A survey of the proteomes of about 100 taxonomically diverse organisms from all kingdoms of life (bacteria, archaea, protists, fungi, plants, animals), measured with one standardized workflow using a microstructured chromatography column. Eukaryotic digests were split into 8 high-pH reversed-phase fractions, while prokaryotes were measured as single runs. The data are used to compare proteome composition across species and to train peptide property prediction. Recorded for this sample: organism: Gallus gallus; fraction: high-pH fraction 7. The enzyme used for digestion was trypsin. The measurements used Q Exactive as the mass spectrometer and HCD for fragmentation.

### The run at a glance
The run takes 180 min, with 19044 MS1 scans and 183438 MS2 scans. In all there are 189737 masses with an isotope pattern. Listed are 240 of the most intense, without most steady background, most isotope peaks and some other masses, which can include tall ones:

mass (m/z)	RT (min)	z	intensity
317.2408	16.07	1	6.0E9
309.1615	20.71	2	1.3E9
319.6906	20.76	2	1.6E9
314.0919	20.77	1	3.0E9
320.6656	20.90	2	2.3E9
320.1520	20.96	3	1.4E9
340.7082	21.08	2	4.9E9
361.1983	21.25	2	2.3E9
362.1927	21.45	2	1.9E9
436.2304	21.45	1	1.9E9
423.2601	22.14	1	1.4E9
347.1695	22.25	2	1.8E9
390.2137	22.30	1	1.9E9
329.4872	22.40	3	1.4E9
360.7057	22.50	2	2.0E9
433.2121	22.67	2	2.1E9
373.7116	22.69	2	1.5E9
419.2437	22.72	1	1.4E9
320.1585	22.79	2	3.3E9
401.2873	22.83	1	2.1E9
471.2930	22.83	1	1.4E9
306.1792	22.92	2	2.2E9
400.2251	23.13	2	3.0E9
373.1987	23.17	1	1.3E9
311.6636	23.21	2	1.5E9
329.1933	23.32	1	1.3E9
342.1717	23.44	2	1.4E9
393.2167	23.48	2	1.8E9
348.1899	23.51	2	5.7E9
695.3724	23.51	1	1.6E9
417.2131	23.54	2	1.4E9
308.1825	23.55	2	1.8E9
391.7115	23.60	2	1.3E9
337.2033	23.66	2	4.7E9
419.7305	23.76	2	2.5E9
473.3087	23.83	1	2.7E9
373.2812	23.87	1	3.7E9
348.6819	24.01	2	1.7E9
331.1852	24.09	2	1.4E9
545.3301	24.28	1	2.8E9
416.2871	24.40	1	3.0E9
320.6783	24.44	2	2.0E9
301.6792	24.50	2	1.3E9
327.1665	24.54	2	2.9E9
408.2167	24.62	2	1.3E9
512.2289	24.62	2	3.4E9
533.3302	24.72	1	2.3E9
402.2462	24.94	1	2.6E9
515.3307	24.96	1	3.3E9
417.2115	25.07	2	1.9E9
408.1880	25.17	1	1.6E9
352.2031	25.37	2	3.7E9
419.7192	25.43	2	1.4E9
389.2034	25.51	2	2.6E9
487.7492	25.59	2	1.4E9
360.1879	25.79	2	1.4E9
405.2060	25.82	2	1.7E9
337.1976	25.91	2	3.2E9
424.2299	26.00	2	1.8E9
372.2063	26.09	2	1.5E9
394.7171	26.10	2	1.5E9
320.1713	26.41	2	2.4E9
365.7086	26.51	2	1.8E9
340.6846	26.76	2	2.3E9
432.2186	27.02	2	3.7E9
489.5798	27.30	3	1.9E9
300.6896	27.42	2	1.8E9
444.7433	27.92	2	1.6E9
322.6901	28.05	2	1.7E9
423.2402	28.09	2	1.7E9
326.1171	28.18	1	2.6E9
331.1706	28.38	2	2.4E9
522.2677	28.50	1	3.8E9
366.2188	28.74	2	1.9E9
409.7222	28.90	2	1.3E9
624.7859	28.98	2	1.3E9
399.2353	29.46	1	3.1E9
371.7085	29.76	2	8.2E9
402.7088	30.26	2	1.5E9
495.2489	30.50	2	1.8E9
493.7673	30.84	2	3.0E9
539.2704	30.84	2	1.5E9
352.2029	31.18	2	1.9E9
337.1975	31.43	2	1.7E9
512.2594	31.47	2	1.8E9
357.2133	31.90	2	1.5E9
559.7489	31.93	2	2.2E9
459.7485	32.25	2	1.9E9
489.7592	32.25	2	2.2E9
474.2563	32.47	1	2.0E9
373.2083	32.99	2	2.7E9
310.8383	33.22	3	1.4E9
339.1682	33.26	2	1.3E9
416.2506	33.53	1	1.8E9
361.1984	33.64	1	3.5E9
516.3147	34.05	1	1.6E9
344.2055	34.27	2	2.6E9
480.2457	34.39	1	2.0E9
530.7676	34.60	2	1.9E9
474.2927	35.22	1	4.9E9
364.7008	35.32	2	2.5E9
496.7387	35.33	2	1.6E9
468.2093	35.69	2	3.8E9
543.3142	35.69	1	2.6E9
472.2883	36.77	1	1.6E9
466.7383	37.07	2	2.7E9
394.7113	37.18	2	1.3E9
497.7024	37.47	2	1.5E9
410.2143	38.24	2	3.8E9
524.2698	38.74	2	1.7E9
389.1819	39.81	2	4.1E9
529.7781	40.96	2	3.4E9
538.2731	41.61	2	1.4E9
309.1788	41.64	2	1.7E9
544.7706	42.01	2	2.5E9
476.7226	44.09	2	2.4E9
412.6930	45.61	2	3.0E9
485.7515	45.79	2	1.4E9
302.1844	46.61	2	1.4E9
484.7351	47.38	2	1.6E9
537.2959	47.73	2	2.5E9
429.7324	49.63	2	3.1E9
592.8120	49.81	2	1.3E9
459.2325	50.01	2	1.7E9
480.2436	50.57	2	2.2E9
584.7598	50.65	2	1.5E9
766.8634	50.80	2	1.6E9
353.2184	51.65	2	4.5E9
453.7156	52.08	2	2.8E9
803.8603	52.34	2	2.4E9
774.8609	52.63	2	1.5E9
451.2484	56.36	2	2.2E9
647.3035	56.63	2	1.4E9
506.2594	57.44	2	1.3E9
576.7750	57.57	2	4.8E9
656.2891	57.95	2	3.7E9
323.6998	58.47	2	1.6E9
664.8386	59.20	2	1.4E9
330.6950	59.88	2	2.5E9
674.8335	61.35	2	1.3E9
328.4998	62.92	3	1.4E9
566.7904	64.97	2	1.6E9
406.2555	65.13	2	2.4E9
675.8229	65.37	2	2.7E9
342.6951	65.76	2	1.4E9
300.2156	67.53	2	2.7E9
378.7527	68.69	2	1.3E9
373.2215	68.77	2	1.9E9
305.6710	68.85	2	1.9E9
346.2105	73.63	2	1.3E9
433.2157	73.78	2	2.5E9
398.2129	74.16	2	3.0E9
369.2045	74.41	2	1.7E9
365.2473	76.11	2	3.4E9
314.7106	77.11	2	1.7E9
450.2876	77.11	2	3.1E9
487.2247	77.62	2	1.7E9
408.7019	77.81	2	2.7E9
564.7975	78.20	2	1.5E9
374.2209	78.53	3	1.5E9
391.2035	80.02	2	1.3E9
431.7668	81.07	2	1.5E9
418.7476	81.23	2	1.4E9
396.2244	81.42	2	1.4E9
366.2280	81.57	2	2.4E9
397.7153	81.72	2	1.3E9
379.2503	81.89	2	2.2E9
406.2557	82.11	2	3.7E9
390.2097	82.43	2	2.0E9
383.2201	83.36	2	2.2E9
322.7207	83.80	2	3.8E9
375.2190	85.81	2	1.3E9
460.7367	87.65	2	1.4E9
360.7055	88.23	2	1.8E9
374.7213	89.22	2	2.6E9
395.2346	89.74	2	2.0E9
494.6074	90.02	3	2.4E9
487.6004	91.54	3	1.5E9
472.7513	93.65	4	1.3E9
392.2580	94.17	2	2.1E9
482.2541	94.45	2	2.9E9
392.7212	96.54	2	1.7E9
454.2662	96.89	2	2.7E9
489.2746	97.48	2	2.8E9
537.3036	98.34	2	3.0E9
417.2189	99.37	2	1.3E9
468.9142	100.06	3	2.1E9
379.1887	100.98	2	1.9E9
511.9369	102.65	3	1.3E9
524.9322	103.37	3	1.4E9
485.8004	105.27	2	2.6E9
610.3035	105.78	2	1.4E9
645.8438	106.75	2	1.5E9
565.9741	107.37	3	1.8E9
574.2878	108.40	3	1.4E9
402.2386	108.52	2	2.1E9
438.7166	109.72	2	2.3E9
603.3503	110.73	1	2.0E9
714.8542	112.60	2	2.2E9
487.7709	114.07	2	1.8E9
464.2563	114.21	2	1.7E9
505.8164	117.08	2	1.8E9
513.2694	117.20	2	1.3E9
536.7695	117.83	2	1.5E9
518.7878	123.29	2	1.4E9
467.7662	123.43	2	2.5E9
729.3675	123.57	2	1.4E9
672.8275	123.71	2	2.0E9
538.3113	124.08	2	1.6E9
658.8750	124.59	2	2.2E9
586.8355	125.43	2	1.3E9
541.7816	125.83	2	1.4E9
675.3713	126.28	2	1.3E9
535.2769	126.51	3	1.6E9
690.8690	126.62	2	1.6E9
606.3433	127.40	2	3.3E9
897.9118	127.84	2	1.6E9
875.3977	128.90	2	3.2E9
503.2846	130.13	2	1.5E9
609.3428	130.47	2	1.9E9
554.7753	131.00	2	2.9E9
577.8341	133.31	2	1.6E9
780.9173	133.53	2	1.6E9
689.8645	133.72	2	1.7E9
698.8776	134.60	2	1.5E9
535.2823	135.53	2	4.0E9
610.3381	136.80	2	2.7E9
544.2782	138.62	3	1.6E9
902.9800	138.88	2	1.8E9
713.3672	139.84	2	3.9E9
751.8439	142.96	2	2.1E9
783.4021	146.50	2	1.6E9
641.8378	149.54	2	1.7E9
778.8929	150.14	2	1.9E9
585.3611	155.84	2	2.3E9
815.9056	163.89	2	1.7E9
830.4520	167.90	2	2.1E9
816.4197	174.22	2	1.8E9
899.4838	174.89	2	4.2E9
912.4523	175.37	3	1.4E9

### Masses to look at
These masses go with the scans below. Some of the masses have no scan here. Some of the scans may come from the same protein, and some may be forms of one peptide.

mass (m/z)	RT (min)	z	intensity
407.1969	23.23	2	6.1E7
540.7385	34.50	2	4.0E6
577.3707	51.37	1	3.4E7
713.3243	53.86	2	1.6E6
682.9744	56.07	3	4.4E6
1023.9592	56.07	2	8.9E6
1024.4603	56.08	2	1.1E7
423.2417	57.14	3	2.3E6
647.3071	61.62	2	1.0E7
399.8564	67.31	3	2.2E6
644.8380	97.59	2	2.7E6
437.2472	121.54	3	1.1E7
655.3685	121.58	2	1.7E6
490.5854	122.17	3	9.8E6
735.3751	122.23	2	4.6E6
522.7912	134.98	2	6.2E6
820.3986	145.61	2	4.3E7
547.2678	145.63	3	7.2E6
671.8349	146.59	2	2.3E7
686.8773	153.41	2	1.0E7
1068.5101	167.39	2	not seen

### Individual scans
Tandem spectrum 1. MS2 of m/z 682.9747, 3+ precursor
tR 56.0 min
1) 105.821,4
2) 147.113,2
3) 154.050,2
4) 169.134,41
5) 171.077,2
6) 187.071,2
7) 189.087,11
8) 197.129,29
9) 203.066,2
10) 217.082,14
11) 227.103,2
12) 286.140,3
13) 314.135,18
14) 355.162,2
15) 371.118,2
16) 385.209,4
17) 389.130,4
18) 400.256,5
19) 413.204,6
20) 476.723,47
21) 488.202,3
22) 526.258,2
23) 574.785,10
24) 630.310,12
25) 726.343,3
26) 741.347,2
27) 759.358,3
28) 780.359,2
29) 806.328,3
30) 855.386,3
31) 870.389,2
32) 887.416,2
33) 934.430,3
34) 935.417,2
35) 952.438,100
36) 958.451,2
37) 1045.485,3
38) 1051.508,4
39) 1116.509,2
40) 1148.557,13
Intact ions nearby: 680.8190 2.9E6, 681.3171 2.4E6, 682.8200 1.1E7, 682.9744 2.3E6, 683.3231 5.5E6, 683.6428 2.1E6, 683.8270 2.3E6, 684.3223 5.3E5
Peptide: SDGEVPSTSAASAQEPGAEEK
Posterior probability: 0.90
Lower-ranked matches: nothing close
From: SNF2 related chromatin remodeling ATPase 1 (SMARCA1, A0A8V0YU45)
Ions assigned: [(147.113, "y1"), (203.066, "b2"), (371.118, "b4-H2O"), (389.130, "b4"), (488.202, "b5"), (630.310, "y6"), (741.347, "y7-H2O"), (759.358, "y7"), (780.359, "y16 2+"), (870.389, "y8-NH3"), (887.416, "y8"), (958.451, "y9"), (1045.485, "y10"), (1116.509, "y11")]

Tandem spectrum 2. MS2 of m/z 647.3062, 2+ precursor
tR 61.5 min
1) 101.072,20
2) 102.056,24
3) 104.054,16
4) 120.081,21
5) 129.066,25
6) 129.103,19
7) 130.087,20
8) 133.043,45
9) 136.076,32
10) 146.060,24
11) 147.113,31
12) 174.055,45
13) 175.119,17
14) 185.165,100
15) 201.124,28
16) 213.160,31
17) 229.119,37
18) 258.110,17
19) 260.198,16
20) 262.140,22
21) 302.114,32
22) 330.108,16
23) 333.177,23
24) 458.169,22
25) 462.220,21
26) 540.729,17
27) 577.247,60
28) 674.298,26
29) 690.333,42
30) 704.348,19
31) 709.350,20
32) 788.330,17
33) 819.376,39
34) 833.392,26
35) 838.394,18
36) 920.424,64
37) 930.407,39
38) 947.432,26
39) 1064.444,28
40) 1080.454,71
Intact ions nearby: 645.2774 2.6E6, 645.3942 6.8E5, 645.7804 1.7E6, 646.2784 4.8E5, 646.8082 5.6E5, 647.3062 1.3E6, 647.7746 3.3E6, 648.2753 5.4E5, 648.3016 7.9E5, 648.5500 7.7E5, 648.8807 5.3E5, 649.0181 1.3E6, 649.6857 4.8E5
Peptide: VLC[Carbamidomethyl]SEEDAELK picked at isotope +1
Posterior probability: 0.99
Lower-ranked matches: nothing close
From: Lysine-specific demethylase 5B (KDM5B, Q5F3R2)
Ions assigned: [(102.056, "Imm-E"), (129.103, "y1-H2O"), (130.087, "y1-NH3"), (133.043, "Imm-C(cam)"), (147.113, "y1"), (185.165, "a2"), (213.160, "b2"), (260.198, "y2"), (540.729, "y9 2+"), (704.348, "y6"), (833.392, "y7"), (920.424, "y8"), (1080.454, "y9")]

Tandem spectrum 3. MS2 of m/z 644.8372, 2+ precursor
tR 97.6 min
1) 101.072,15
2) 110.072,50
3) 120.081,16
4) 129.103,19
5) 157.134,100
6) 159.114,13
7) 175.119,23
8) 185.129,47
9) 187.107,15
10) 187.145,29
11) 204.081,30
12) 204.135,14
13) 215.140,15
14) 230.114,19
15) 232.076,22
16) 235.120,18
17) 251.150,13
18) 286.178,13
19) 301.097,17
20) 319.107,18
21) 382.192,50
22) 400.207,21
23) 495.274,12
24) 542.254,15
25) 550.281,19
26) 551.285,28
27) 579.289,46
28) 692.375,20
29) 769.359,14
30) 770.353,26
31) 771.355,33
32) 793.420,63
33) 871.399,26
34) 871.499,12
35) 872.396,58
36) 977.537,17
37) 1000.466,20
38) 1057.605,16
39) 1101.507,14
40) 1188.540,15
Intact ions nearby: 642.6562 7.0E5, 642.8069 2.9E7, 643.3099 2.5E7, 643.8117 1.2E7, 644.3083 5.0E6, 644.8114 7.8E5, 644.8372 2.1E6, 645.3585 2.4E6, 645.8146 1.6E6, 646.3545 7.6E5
Peptide: C[Carbamidomethyl]ASVAQQLLNGK
Posterior probability: 0.90
Lower-ranked matches: nothing close
From: Lysine-specific demethylase 5B (KDM5B, Q5F3R2)
Ions assigned: [(101.072, "Imm-Q"), (129.103, "y1-H2O"), (187.107, "y2-NH3"), (204.081, "a2"), (204.135, "y2"), (232.076, "b2"), (301.097, "b3-H2O"), (319.107, "b3"), (871.499, "y8"), (1057.605, "y10")]

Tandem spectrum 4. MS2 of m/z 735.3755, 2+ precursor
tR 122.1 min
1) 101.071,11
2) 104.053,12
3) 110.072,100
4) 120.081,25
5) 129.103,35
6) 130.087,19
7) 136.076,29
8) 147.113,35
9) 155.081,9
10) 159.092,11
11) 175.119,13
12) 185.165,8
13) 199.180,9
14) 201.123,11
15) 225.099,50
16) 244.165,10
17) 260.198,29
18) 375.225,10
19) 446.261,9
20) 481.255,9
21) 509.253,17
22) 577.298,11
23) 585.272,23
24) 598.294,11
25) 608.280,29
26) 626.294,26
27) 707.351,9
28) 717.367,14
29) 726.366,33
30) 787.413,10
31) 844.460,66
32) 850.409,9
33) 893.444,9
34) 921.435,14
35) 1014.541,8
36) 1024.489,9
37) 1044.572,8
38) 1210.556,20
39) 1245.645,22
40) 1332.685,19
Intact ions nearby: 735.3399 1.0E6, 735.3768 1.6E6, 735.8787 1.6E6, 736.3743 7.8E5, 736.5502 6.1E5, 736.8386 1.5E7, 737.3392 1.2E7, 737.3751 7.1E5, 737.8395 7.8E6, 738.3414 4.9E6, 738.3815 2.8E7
Peptide: HSSNSLPGLMADLK
Posterior probability: 0.99
Lower-ranked matches: nothing close
From: Vacuolar protein sorting-associated protein 45 (VPS45, A0A8V1AGN0)
Ions assigned: [(104.053, "Imm-M"), (110.072, "Imm-H"), (129.103, "y1-H2O"), (130.087, "y1-NH3"), (147.113, "y1"), (155.081, "int(PG)"), (201.123, "int(SL)"), (225.099, "b2"), (260.198, "y2"), (375.225, "y3"), (446.261, "y4"), (577.298, "y5"), (585.272, "int(PGLMAD)"), (598.294, "a6"), (608.280, "b6-H2O"), (626.294, "b6"), (726.366, "prec-H2O 2+"), (844.460, "y8"), (893.444, "b9"), (1024.489, "b10"), (1044.572, "y10"), (1210.556, "b12"), (1245.645, "y12"), (1332.685, "y13")]

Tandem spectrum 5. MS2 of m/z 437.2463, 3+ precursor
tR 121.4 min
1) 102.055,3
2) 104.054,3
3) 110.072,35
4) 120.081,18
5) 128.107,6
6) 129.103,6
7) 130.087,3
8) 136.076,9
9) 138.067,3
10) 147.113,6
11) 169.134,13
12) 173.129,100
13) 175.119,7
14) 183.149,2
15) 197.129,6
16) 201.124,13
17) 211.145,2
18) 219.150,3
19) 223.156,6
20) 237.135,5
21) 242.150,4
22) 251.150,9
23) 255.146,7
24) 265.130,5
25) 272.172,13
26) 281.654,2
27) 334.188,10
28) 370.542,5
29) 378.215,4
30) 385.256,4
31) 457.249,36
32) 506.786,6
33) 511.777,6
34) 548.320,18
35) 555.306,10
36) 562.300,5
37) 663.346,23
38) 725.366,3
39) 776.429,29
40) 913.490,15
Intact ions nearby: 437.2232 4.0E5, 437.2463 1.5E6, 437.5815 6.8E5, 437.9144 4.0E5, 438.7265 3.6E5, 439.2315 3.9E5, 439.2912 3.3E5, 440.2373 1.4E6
Peptide: SIPVHLDYLPR
Posterior probability: 0.99
Lower-ranked matches: nothing close
From: Lysine-specific demethylase 5B (KDM5B, Q5F3R2)
Ions assigned: [(110.072, "Imm-H"), (136.076, "Imm-Y"), (169.134, "int(PV-CO)"), (173.129, "a2"), (175.119, "y1"), (183.149, "int(IP-CO)"), (197.129, "int(PV)"), (201.124, "b2"), (211.145, "int(IP)"), (223.156, "int(HL-CO)"), (237.135, "int(VH)"), (251.150, "int(HL)"), (255.146, "y2-NH3"), (272.172, "y2"), (334.188, "int(PVH)"), (370.542, "y9 3+"), (385.256, "y3"), (457.249, "y7 2+"), (506.786, "y8 2+"), (548.320, "y4"), (555.306, "y9 2+"), (562.300, "int(PVHLD)"), (663.346, "y5"), (725.366, "int(PVHLDY)"), (776.429, "y6"), (913.490, "y7")]

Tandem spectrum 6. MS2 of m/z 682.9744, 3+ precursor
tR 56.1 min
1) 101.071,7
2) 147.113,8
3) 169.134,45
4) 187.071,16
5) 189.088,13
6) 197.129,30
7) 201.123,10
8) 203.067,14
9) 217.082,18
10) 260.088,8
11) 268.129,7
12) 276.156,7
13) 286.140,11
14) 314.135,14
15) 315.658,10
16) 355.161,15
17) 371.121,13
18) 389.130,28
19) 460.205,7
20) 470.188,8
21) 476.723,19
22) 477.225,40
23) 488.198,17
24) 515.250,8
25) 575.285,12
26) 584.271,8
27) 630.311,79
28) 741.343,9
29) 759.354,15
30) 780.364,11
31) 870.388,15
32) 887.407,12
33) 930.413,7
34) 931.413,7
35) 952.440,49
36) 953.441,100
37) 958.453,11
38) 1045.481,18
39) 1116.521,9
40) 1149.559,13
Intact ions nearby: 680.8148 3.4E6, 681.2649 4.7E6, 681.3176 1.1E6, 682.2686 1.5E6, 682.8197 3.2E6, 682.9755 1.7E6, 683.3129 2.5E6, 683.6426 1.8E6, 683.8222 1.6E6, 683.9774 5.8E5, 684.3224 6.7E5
Same precursor as scan 1 and at about the same time. Recurring here: that scan's y1, y6, y7, y8, y9, y10, y11 and y16 2+.
Peptide: SDGEVPSTSAASAQEPGAEEK
Posterior probability: 0.99
Lower-ranked matches: nothing close
From: SNF2 related chromatin remodeling ATPase 1 (SMARCA1, A0A8V0YU45)
Ions assigned: [(101.071, "Imm-Q"), (147.113, "y1"), (169.134, "int(VP-CO)"), (187.071, "int(GE)"), (189.088, "int(ST)"), (197.129, "int(VP)"), (203.067, "b2"), (260.088, "b3"), (268.129, "int(GEV-H2O)"), (276.156, "y2"), (286.140, "int(GEV)"), (315.658, "y6 2+"), (355.161, "int(QEP)"), (371.121, "b4-H2O"), (389.130, "b4"), (460.205, "a5"), (470.188, "b5-H2O"), (488.198, "b5"), (515.250, "y5-H2O"), (630.311, "y6"), (741.343, "y7-H2O"), (759.354, "y7"), (780.364, "y16 2+"), (870.388, "y8-NH3"), (887.407, "y8"), (958.453, "y9"), (1045.481, "y10"), (1116.521, "y11")]

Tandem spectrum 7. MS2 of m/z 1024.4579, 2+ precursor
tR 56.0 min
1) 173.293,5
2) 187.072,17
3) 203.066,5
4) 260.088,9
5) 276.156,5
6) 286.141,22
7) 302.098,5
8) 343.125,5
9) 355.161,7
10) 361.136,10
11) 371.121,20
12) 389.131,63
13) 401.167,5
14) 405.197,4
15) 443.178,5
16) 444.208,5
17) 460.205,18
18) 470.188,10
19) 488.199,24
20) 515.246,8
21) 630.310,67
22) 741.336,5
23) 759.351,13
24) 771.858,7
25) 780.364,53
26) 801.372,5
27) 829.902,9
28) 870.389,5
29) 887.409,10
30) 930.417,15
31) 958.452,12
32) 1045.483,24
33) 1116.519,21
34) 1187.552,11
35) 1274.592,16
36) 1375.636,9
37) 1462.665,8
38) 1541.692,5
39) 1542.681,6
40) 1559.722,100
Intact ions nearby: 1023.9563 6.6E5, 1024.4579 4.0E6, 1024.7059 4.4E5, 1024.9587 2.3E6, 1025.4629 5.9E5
Peptide: SDGEVPSTSAASAQEPGAEEK picked at isotope +1
Posterior probability: 0.99
Lower-ranked matches: nothing close
From: SNF2 related chromatin remodeling ATPase 1 (SMARCA1, A0A8V0YU45)
Ions assigned: [(187.072, "int(GE)"), (203.066, "b2"), (260.088, "b3"), (276.156, "y2"), (286.141, "int(GEV)"), (302.098, "int(DGE)"), (355.161, "int(QEP)"), (361.136, "a4"), (371.121, "b4-H2O"), (389.131, "b4"), (401.167, "int(DGEV)"), (405.197, "y3"), (444.208, "int(PSTSA)"), (460.205, "a5"), (470.188, "b5-H2O"), (488.199, "b5"), (515.246, "y5-H2O"), (630.310, "y6"), (741.336, "y7-H2O"), (759.351, "y7"), (771.858, "y16-NH3 2+"), (780.364, "y16 2+"), (829.902, "y17 2+"), (870.389, "y8-NH3"), (887.409, "y8"), (958.452, "y9"), (1045.483, "y10"), (1116.519, "y11"), (1187.552, "y12"), (1274.592, "y13"), (1375.636, "y14"), (1462.665, "y15"), (1542.681, "y16-NH3"), (1559.722, "y16")]

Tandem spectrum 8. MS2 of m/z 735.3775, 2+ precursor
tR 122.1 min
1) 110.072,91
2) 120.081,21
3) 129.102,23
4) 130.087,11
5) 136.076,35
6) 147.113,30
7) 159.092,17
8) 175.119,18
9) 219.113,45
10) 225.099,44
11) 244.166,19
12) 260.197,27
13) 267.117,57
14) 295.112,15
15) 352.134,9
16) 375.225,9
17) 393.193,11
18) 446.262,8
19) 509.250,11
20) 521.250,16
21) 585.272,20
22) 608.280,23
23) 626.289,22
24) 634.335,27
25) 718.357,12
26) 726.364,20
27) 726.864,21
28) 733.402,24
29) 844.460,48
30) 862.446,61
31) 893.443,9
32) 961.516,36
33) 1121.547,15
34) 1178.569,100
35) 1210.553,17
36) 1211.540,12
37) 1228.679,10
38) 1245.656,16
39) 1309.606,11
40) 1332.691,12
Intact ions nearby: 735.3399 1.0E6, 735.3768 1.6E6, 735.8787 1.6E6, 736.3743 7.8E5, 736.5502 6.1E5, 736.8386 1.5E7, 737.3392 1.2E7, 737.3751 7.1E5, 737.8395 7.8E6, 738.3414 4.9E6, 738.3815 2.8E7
Same precursor as scan 4 and at about the same time. The peaks in common include that scan's b12, y1, y2, y3, y4, y8, y12 and y13.
Peptide: HSSNSLPGLMADLK
Posterior probability: 0.99
Lower-ranked matches: nothing close
From: Vacuolar protein sorting-associated protein 45 (VPS45, A0A8V1AGN0)
Ions assigned: [(110.072, "Imm-H"), (129.102, "y1-H2O"), (130.087, "y1-NH3"), (147.113, "y1"), (225.099, "b2"), (260.197, "y2"), (375.225, "y3"), (446.262, "y4"), (585.272, "int(PGLMAD)"), (608.280, "b6-H2O"), (626.289, "b6"), (726.364, "prec-H2O 2+"), (726.864, "prec-NH3 2+"), (844.460, "y8"), (893.443, "b9"), (1210.553, "b12"), (1245.656, "y12"), (1332.691, "y13")]

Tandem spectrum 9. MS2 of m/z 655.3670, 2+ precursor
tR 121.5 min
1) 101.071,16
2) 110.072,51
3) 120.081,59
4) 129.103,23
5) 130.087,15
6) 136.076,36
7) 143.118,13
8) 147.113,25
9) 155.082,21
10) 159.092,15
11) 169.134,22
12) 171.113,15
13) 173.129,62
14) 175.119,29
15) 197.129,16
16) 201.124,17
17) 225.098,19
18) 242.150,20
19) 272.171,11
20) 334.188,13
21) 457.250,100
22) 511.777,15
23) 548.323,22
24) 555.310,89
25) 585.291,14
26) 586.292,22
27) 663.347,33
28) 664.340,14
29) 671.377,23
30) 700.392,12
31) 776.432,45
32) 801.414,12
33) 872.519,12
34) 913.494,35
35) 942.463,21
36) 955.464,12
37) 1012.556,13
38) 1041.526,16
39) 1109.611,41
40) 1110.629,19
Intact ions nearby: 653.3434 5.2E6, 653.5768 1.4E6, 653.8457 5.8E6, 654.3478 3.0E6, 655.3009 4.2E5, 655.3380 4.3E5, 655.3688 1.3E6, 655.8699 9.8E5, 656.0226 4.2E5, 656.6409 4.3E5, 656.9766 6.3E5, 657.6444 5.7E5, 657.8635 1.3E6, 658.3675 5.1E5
The same neutral mass as scan 5, at another charge and at about the same time. Shared peaks include scan 5's y1, y2, y4, y5, y6, y7, y7 2+ and y9 2+.
Peptide: SIPVHLDYLPR
Posterior probability: 0.99
Lower-ranked matches: nothing close
From: Lysine-specific demethylase 5B (KDM5B, Q5F3R2)
Ions assigned: [(110.072, "Imm-H"), (136.076, "Imm-Y"), (169.134, "int(PV-CO)"), (173.129, "a2"), (175.119, "y1"), (197.129, "int(PV)"), (201.124, "b2"), (272.171, "y2"), (334.188, "int(PVH)"), (457.250, "y7 2+"), (548.323, "y4"), (555.310, "y9 2+"), (663.347, "y5"), (776.432, "y6"), (913.494, "y7"), (1012.556, "y8"), (1109.611, "y9")]

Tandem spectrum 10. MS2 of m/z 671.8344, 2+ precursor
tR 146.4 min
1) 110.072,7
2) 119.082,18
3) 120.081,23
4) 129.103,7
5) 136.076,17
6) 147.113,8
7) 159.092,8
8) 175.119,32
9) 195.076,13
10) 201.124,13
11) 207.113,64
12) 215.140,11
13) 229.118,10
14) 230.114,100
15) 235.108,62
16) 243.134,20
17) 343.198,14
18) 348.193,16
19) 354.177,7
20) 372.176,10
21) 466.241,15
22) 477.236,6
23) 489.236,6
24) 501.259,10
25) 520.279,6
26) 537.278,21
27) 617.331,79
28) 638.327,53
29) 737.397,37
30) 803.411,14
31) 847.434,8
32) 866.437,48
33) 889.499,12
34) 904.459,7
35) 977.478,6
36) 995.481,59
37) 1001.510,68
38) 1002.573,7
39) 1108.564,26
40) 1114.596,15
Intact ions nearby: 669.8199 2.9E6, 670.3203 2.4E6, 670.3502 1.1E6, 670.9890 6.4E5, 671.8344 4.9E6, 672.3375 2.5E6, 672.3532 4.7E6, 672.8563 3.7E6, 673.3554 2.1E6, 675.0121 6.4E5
Peptide: SFLEEVTASGFR
Posterior probability: 0.99
Lower-ranked matches: nothing close
From: Vacuolar protein sorting-associated protein 45 (VPS45, A0A8V1AGN0)
Ions assigned: [(120.081, "Imm-F"), (175.119, "y1"), (201.124, "int(VT)"), (207.113, "a2"), (215.140, "int(LE-CO)"), (229.118, "int(EV)"), (235.108, "b2"), (243.134, "int(LE)"), (348.193, "b3"), (372.176, "int(LEE)"), (466.241, "y4"), (477.236, "b4"), (489.236, "y9-H2O 2+"), (537.278, "y5"), (638.327, "y6"), (737.397, "y7"), (866.437, "y8"), (977.478, "y9-H2O"), (995.481, "y9"), (1108.564, "y10")]

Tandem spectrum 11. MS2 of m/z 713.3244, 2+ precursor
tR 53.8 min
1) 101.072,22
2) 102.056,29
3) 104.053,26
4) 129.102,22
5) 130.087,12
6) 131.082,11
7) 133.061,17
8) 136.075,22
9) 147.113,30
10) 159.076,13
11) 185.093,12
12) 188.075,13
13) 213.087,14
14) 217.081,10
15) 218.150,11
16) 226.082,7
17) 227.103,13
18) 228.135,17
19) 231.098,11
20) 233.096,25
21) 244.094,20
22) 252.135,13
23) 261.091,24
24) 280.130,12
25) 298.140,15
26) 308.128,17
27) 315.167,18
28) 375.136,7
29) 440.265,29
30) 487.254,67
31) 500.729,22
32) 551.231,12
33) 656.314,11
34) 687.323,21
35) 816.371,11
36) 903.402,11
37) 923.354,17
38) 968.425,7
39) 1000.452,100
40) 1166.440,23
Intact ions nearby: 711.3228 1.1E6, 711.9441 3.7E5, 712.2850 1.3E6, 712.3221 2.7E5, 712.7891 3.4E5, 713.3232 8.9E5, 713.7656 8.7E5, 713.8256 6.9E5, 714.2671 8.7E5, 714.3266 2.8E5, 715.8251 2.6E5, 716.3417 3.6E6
Peptide: [Gln->pyro-Glu]-QSVQPSESC[Carbamidomethyl]PPAR
Posterior probability: 0.99
Lower-ranked matches: nothing close
From: Lysine-specific demethylase 5B (KDM5B, Q5F3R2)
Ions assigned: [(101.072, "Imm-Q"), (102.056, "Imm-E"), (280.130, "b3-H2O"), (298.140, "b3"), (315.167, "int(SVQ)"), (440.265, "y4"), (500.729, "y9 2+"), (687.323, "y6"), (816.371, "y7"), (903.402, "y8"), (1000.452, "y9")]

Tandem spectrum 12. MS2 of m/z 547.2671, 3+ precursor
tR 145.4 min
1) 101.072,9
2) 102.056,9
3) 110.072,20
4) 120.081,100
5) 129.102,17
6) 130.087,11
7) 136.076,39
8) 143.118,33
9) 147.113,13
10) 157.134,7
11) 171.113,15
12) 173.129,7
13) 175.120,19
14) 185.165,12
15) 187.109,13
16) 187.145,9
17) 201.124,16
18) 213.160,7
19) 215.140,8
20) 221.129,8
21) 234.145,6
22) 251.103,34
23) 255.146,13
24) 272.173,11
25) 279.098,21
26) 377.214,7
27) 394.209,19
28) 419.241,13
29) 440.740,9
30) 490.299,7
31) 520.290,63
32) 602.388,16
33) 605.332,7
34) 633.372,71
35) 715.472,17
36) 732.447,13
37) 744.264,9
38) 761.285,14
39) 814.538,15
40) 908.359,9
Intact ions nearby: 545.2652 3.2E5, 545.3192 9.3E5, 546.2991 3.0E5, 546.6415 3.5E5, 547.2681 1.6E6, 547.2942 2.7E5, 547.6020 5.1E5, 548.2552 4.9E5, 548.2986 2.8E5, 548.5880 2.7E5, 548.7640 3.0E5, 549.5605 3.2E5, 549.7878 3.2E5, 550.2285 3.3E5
Peptide: TNQC[Carbamidomethyl]AGEFVITFPR
Posterior probability: 0.99
Lower-ranked matches: nothing close
From: Lysine-specific demethylase 5B (KDM5B, Q5F3R2) (or a close relative)
Ions assigned: [(101.072, "Imm-Q"), (102.056, "Imm-E"), (120.081, "Imm-F"), (175.120, "y1"), (185.165, "int(VI-CO)"), (187.145, "int(IT-CO)"), (213.160, "int(VI)"), (215.140, "int(IT)"), (255.146, "y2-NH3"), (272.173, "y2"), (419.241, "y3"), (520.290, "y4"), (633.372, "y5"), (732.447, "y6"), (744.264, "b7-NH3"), (761.285, "b7"), (908.359, "b8")]

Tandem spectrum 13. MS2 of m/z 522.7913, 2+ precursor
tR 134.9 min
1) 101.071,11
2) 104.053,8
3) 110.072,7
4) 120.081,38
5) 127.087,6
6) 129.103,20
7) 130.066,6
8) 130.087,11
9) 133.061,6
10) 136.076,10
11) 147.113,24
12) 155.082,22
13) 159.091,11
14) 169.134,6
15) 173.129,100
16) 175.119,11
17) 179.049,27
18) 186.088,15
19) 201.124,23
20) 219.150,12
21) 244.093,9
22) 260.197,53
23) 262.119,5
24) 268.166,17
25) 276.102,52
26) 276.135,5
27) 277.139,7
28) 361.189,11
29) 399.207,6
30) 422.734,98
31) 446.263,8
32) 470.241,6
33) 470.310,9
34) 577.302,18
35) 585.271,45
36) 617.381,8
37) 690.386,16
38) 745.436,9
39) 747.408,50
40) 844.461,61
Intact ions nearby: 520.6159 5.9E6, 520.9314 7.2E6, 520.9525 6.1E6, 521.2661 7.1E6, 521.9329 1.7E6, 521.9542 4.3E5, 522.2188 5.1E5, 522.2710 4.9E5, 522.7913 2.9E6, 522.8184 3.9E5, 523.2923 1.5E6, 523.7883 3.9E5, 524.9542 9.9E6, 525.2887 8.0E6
Compared with scan 4, the neutral mass is about 425.17 Da lighter. Shared peaks include scan 4's y1, y2, y4, y5 and y8. Shifted by that mass: that scan's b6 to 201.124 (b2 here).
Peptide: SLPGLMADLK
Posterior probability: 0.99
Lower-ranked matches: nothing close
From: Vacuolar protein sorting-associated protein 45 (VPS45, A0A8V1AGN0)
Ions assigned: [(104.053, "Imm-M"), (127.087, "int(PG-CO)"), (129.103, "y1-H2O"), (130.087, "y1-NH3"), (147.113, "y1"), (155.082, "int(PG)"), (173.129, "a2"), (201.124, "b2"), (260.197, "y2"), (268.166, "int(LPG)"), (399.207, "int(PGLM)"), (422.734, "y8 2+"), (446.263, "y4"), (470.241, "int(PGLMA)"), (577.302, "y5"), (585.271, "int(PGLMAD)"), (690.386, "y6"), (747.408, "y7"), (844.461, "y8")]

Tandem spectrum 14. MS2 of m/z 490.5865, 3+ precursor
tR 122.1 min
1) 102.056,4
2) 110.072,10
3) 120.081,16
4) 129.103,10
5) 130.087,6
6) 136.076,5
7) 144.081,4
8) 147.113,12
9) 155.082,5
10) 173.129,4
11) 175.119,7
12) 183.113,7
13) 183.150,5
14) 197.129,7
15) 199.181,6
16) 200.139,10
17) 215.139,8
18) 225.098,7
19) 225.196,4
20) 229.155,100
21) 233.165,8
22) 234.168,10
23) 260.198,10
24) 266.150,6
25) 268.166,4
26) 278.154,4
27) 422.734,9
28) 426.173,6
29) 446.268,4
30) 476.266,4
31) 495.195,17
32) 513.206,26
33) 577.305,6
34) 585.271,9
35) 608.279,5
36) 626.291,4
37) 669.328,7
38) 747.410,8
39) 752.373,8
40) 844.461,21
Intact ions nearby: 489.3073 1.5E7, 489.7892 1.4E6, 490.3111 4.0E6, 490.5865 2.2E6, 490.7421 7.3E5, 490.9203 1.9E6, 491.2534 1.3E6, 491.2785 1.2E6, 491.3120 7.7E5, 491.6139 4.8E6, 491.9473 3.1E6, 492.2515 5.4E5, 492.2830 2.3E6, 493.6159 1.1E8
The same neutral mass as scan 4, in a different charge state and at about the same time. Shared peaks include that scan's b2, b6, y1, y2, y5 and y8.
Peptide: HSSNSLPGLMADLK
Posterior probability: 0.99
Lower-ranked matches: nothing close
From: Vacuolar protein sorting-associated protein 45 (VPS45, A0A8V1AGN0)
Ions assigned: [(110.072, "Imm-H"), (129.103, "y1-H2O"), (130.087, "y1-NH3"), (147.113, "y1"), (225.098, "b2"), (260.198, "y2"), (268.166, "int(LPG)"), (422.734, "y8 2+"), (426.173, "b4"), (495.195, "b5-H2O"), (513.206, "b5"), (577.305, "y5"), (585.271, "int(PGLMAD)"), (608.279, "b6-H2O"), (626.291, "b6"), (747.410, "y7"), (844.461, "y8")]

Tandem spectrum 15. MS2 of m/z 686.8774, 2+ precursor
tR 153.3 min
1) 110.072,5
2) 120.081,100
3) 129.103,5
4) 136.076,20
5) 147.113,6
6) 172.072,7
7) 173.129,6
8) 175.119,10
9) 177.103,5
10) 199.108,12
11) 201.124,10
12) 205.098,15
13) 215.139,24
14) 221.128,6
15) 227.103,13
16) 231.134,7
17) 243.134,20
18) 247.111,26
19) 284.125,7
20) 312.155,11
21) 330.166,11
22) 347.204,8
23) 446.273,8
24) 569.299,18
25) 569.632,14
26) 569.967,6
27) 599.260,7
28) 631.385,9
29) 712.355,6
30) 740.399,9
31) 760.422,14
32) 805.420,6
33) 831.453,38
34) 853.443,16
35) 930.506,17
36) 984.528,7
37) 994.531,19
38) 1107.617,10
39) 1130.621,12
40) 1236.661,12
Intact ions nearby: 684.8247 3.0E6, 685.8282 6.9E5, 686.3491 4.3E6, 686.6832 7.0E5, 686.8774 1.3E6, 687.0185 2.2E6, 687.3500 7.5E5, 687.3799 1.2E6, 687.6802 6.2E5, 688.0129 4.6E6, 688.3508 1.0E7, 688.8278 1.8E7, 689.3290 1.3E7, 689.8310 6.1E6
Peptide: LESLVAEVQAWK
Posterior probability: 0.80
Lower-ranked matches: another sequence or form 0.20
From: Lysine-specific demethylase 5B (KDM5B, Q5F3R2), if the peptide is right
Ions assigned: [(129.103, "y1-H2O"), (147.113, "y1"), (215.139, "a2"), (243.134, "b2"), (312.155, "b3-H2O"), (330.166, "b3"), (930.506, "y8"), (1130.621, "y10")]

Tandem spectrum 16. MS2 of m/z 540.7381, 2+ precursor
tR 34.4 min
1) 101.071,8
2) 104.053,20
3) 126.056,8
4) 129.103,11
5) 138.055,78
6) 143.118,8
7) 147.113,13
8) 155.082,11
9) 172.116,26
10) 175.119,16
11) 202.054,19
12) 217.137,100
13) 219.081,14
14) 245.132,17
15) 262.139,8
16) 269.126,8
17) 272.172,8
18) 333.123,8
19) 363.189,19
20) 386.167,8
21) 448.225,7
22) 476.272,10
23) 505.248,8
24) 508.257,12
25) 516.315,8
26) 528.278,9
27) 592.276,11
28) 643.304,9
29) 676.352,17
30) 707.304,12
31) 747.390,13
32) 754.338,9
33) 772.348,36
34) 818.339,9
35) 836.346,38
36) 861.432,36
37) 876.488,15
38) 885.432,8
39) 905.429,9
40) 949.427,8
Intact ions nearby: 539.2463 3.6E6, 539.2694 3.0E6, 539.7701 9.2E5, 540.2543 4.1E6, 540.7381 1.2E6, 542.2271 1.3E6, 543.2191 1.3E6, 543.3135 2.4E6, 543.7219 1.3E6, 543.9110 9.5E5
Peptide: MIEDSGPGM[Oxidation]K
Posterior probability: 0.99
Lower-ranked matches: nothing close
From: Vacuolar protein sorting-associated protein 45 (VPS45, A0A8V1AGN0)
Ions assigned: [(104.053, "Imm-M"), (129.103, "y1-H2O"), (147.113, "y1"), (217.137, "a2"), (245.132, "b2"), (448.225, "y4"), (505.248, "y5"), (528.278, "y6-CH4SO"), (592.276, "y6"), (643.304, "y7-CH4SO"), (707.304, "y7"), (772.348, "y8-CH4SO"), (818.339, "y8-H2O"), (836.346, "y8"), (885.432, "y9-CH4SO"), (949.427, "y9")]

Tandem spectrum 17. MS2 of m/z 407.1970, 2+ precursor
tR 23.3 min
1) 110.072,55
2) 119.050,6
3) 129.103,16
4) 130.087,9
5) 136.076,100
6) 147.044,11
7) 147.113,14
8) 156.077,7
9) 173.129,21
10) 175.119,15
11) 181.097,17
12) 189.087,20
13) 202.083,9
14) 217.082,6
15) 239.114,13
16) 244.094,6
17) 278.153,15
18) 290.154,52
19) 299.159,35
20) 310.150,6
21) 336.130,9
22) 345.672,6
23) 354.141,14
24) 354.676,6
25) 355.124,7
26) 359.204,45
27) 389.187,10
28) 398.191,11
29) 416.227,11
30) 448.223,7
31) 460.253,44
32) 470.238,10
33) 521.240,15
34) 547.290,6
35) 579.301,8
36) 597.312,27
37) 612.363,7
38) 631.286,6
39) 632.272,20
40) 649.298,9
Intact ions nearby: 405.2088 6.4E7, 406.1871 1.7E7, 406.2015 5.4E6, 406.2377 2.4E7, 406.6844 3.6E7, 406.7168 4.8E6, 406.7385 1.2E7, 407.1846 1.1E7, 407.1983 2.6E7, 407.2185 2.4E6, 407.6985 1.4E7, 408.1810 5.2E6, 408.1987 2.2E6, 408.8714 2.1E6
Peptide: SEHTPSR
Posterior probability: 0.95
Lower-ranked matches: nothing close
From: Fructose-bisphosphate aldolase (ALDOA, A0A8V0X7U8)
Ions assigned: [(110.072, "Imm-H"), (175.119, "y1"), (189.087, "a2"), (217.082, "b2"), (239.114, "int(HT)"), (290.154, "y5-H2O 2+"), (299.159, "y5 2+"), (336.130, "b3-H2O"), (354.141, "b3"), (354.676, "y6-H2O 2+"), (359.204, "y3"), (398.191, "prec-H2O 2+"), (460.253, "y4"), (579.301, "y5-H2O"), (597.312, "y5")]

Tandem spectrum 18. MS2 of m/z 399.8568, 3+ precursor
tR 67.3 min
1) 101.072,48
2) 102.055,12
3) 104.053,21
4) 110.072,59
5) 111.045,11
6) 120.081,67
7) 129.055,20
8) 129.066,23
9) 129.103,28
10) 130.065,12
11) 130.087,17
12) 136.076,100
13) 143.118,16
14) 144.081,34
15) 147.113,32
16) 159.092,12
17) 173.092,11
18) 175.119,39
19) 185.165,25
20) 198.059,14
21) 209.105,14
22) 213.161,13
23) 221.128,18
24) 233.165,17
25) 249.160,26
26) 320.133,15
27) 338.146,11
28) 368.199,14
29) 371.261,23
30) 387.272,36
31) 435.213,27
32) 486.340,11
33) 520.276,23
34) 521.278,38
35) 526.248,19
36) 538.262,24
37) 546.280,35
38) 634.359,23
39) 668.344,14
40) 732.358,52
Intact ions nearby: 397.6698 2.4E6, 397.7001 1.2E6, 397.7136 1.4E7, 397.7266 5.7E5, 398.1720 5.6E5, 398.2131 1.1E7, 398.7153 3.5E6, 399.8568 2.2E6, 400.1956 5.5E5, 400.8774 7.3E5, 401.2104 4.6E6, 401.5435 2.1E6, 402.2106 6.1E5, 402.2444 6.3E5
Peptide: not identified

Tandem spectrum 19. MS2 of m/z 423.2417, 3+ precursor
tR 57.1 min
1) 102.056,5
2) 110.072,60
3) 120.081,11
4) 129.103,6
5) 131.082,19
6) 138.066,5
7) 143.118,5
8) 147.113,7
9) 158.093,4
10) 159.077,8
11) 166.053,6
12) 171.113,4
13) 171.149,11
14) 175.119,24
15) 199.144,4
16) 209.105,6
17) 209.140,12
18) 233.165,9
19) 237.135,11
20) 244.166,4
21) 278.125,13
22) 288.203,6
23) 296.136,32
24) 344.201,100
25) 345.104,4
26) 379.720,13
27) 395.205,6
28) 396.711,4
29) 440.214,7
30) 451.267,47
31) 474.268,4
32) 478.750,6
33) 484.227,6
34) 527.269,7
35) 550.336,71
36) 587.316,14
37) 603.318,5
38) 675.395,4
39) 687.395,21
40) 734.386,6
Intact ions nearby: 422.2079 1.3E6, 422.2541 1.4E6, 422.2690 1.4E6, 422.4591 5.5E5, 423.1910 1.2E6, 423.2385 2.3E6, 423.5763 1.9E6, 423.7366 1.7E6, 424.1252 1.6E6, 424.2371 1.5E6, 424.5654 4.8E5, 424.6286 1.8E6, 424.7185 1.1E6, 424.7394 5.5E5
Peptide: VVLGGTTIHNTR
Posterior probability: 0.90
Lower-ranked matches: nothing close
From: Vacuolar protein sorting-associated protein 45 (VPS45, A0A8V1AGN0)
Ions assigned: [(110.072, "Imm-H"), (158.093, "y1-NH3"), (171.149, "a2"), (175.119, "y1"), (199.144, "b2"), (478.750, "y9 2+"), (527.269, "y4")]

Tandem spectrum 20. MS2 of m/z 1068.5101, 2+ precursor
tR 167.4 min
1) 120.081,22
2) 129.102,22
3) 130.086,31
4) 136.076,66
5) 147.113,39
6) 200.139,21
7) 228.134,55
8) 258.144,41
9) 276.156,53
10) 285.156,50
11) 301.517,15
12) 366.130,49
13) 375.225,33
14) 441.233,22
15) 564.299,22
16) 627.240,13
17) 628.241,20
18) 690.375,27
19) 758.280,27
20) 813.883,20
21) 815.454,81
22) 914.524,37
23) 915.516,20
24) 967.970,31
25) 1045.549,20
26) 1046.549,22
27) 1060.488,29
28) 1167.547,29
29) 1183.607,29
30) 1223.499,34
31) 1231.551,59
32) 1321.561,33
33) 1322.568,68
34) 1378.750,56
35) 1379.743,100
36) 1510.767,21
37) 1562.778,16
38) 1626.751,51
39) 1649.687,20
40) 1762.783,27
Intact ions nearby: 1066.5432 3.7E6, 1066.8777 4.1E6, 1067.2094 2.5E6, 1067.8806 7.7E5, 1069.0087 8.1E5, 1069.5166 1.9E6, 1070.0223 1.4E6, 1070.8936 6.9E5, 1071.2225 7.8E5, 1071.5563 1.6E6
Peptide: SDYFNMPVHMVPTELVEK
Posterior probability: 0.99
Lower-ranked matches: nothing close
From: Lysine-specific demethylase 5B (KDM5B, Q5F3R2) (or a close relative)
Ions assigned: [(120.081, "Imm-F"), (129.102, "y1-H2O"), (130.086, "y1-NH3"), (136.076, "Imm-Y"), (147.113, "y1"), (258.144, "y2-H2O"), (276.156, "y2"), (366.130, "b3"), (375.225, "y3"), (441.233, "int(PTEL)"), (564.299, "int(PVHMV)"), (627.240, "b5"), (758.280, "b6"), (815.454, "y7"), (914.524, "y8"), (1045.549, "y9"), (1046.549, "y9 isotope"), (1321.561, "b11"), (1378.750, "y12")]

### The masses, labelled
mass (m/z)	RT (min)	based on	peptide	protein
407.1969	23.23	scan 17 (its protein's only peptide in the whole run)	SEHTPSR	ALDOA (rests on one peptide)
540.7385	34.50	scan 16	MIEDSGPGM[Oxidation]K	VPS45
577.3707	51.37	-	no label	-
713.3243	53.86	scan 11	[Gln->pyro-Glu]-QSVQPSESC[Carbamidomethyl]PPAR	KDM5B
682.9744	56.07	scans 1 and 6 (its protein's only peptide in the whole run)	SDGEVPSTSAASAQEPGAEEK	SMARCA1 (rests on one peptide)
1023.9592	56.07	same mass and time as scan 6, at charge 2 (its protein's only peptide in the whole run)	SDGEVPSTSAASAQEPGAEEK	SMARCA1 (rests on one peptide)
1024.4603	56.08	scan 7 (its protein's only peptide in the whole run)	SDGEVPSTSAASAQEPGAEEK picked at isotope +1	SMARCA1 (rests on one peptide)
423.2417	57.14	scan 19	VVLGGTTIHNTR	VPS45
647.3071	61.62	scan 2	VLC[Carbamidomethyl]SEEDAELK picked at isotope +1	KDM5B
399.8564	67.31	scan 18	no label	-
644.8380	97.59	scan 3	C[Carbamidomethyl]ASVAQQLLNGK	KDM5B
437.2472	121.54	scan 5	SIPVHLDYLPR	KDM5B
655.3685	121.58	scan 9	SIPVHLDYLPR	KDM5B
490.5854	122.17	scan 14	HSSNSLPGLMADLK	VPS45
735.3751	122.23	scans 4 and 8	HSSNSLPGLMADLK	VPS45
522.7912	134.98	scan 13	SLPGLMADLK	VPS45
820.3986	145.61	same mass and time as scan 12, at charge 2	TNQC[Carbamidomethyl]AGEFVITFPR	KDM5B (or a close relative)
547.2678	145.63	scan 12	TNQC[Carbamidomethyl]AGEFVITFPR	KDM5B (or a close relative)
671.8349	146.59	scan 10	SFLEEVTASGFR	VPS45
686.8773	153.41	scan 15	LESLVAEVQAWK (uncertain)	KDM5B, if the peptide is right
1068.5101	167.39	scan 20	SDYFNMPVHMVPTELVEK	KDM5B (or a close relative)

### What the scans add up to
- Scans 2, 3, 5, 9, 11, 12 and 20: 6 peptides of Lysine-specific demethylase 5B (KDM5B, Q5F3R2). These scans cover residues 195-207, 366-383, 546-559, 785-796, 1023-1033 and 1142-1152 of its 1522 residues. 2 of the peptides could also come from a close relative. Scan 15 may belong here too.
- Scans 4, 8, 10, 13, 14, 16 and 19: 5 peptides of Vacuolar protein sorting-associated protein 45 (VPS45, A0A8V1AGN0). These scans cover residues 14-23, 398-411 and 530-553 of its 570 residues.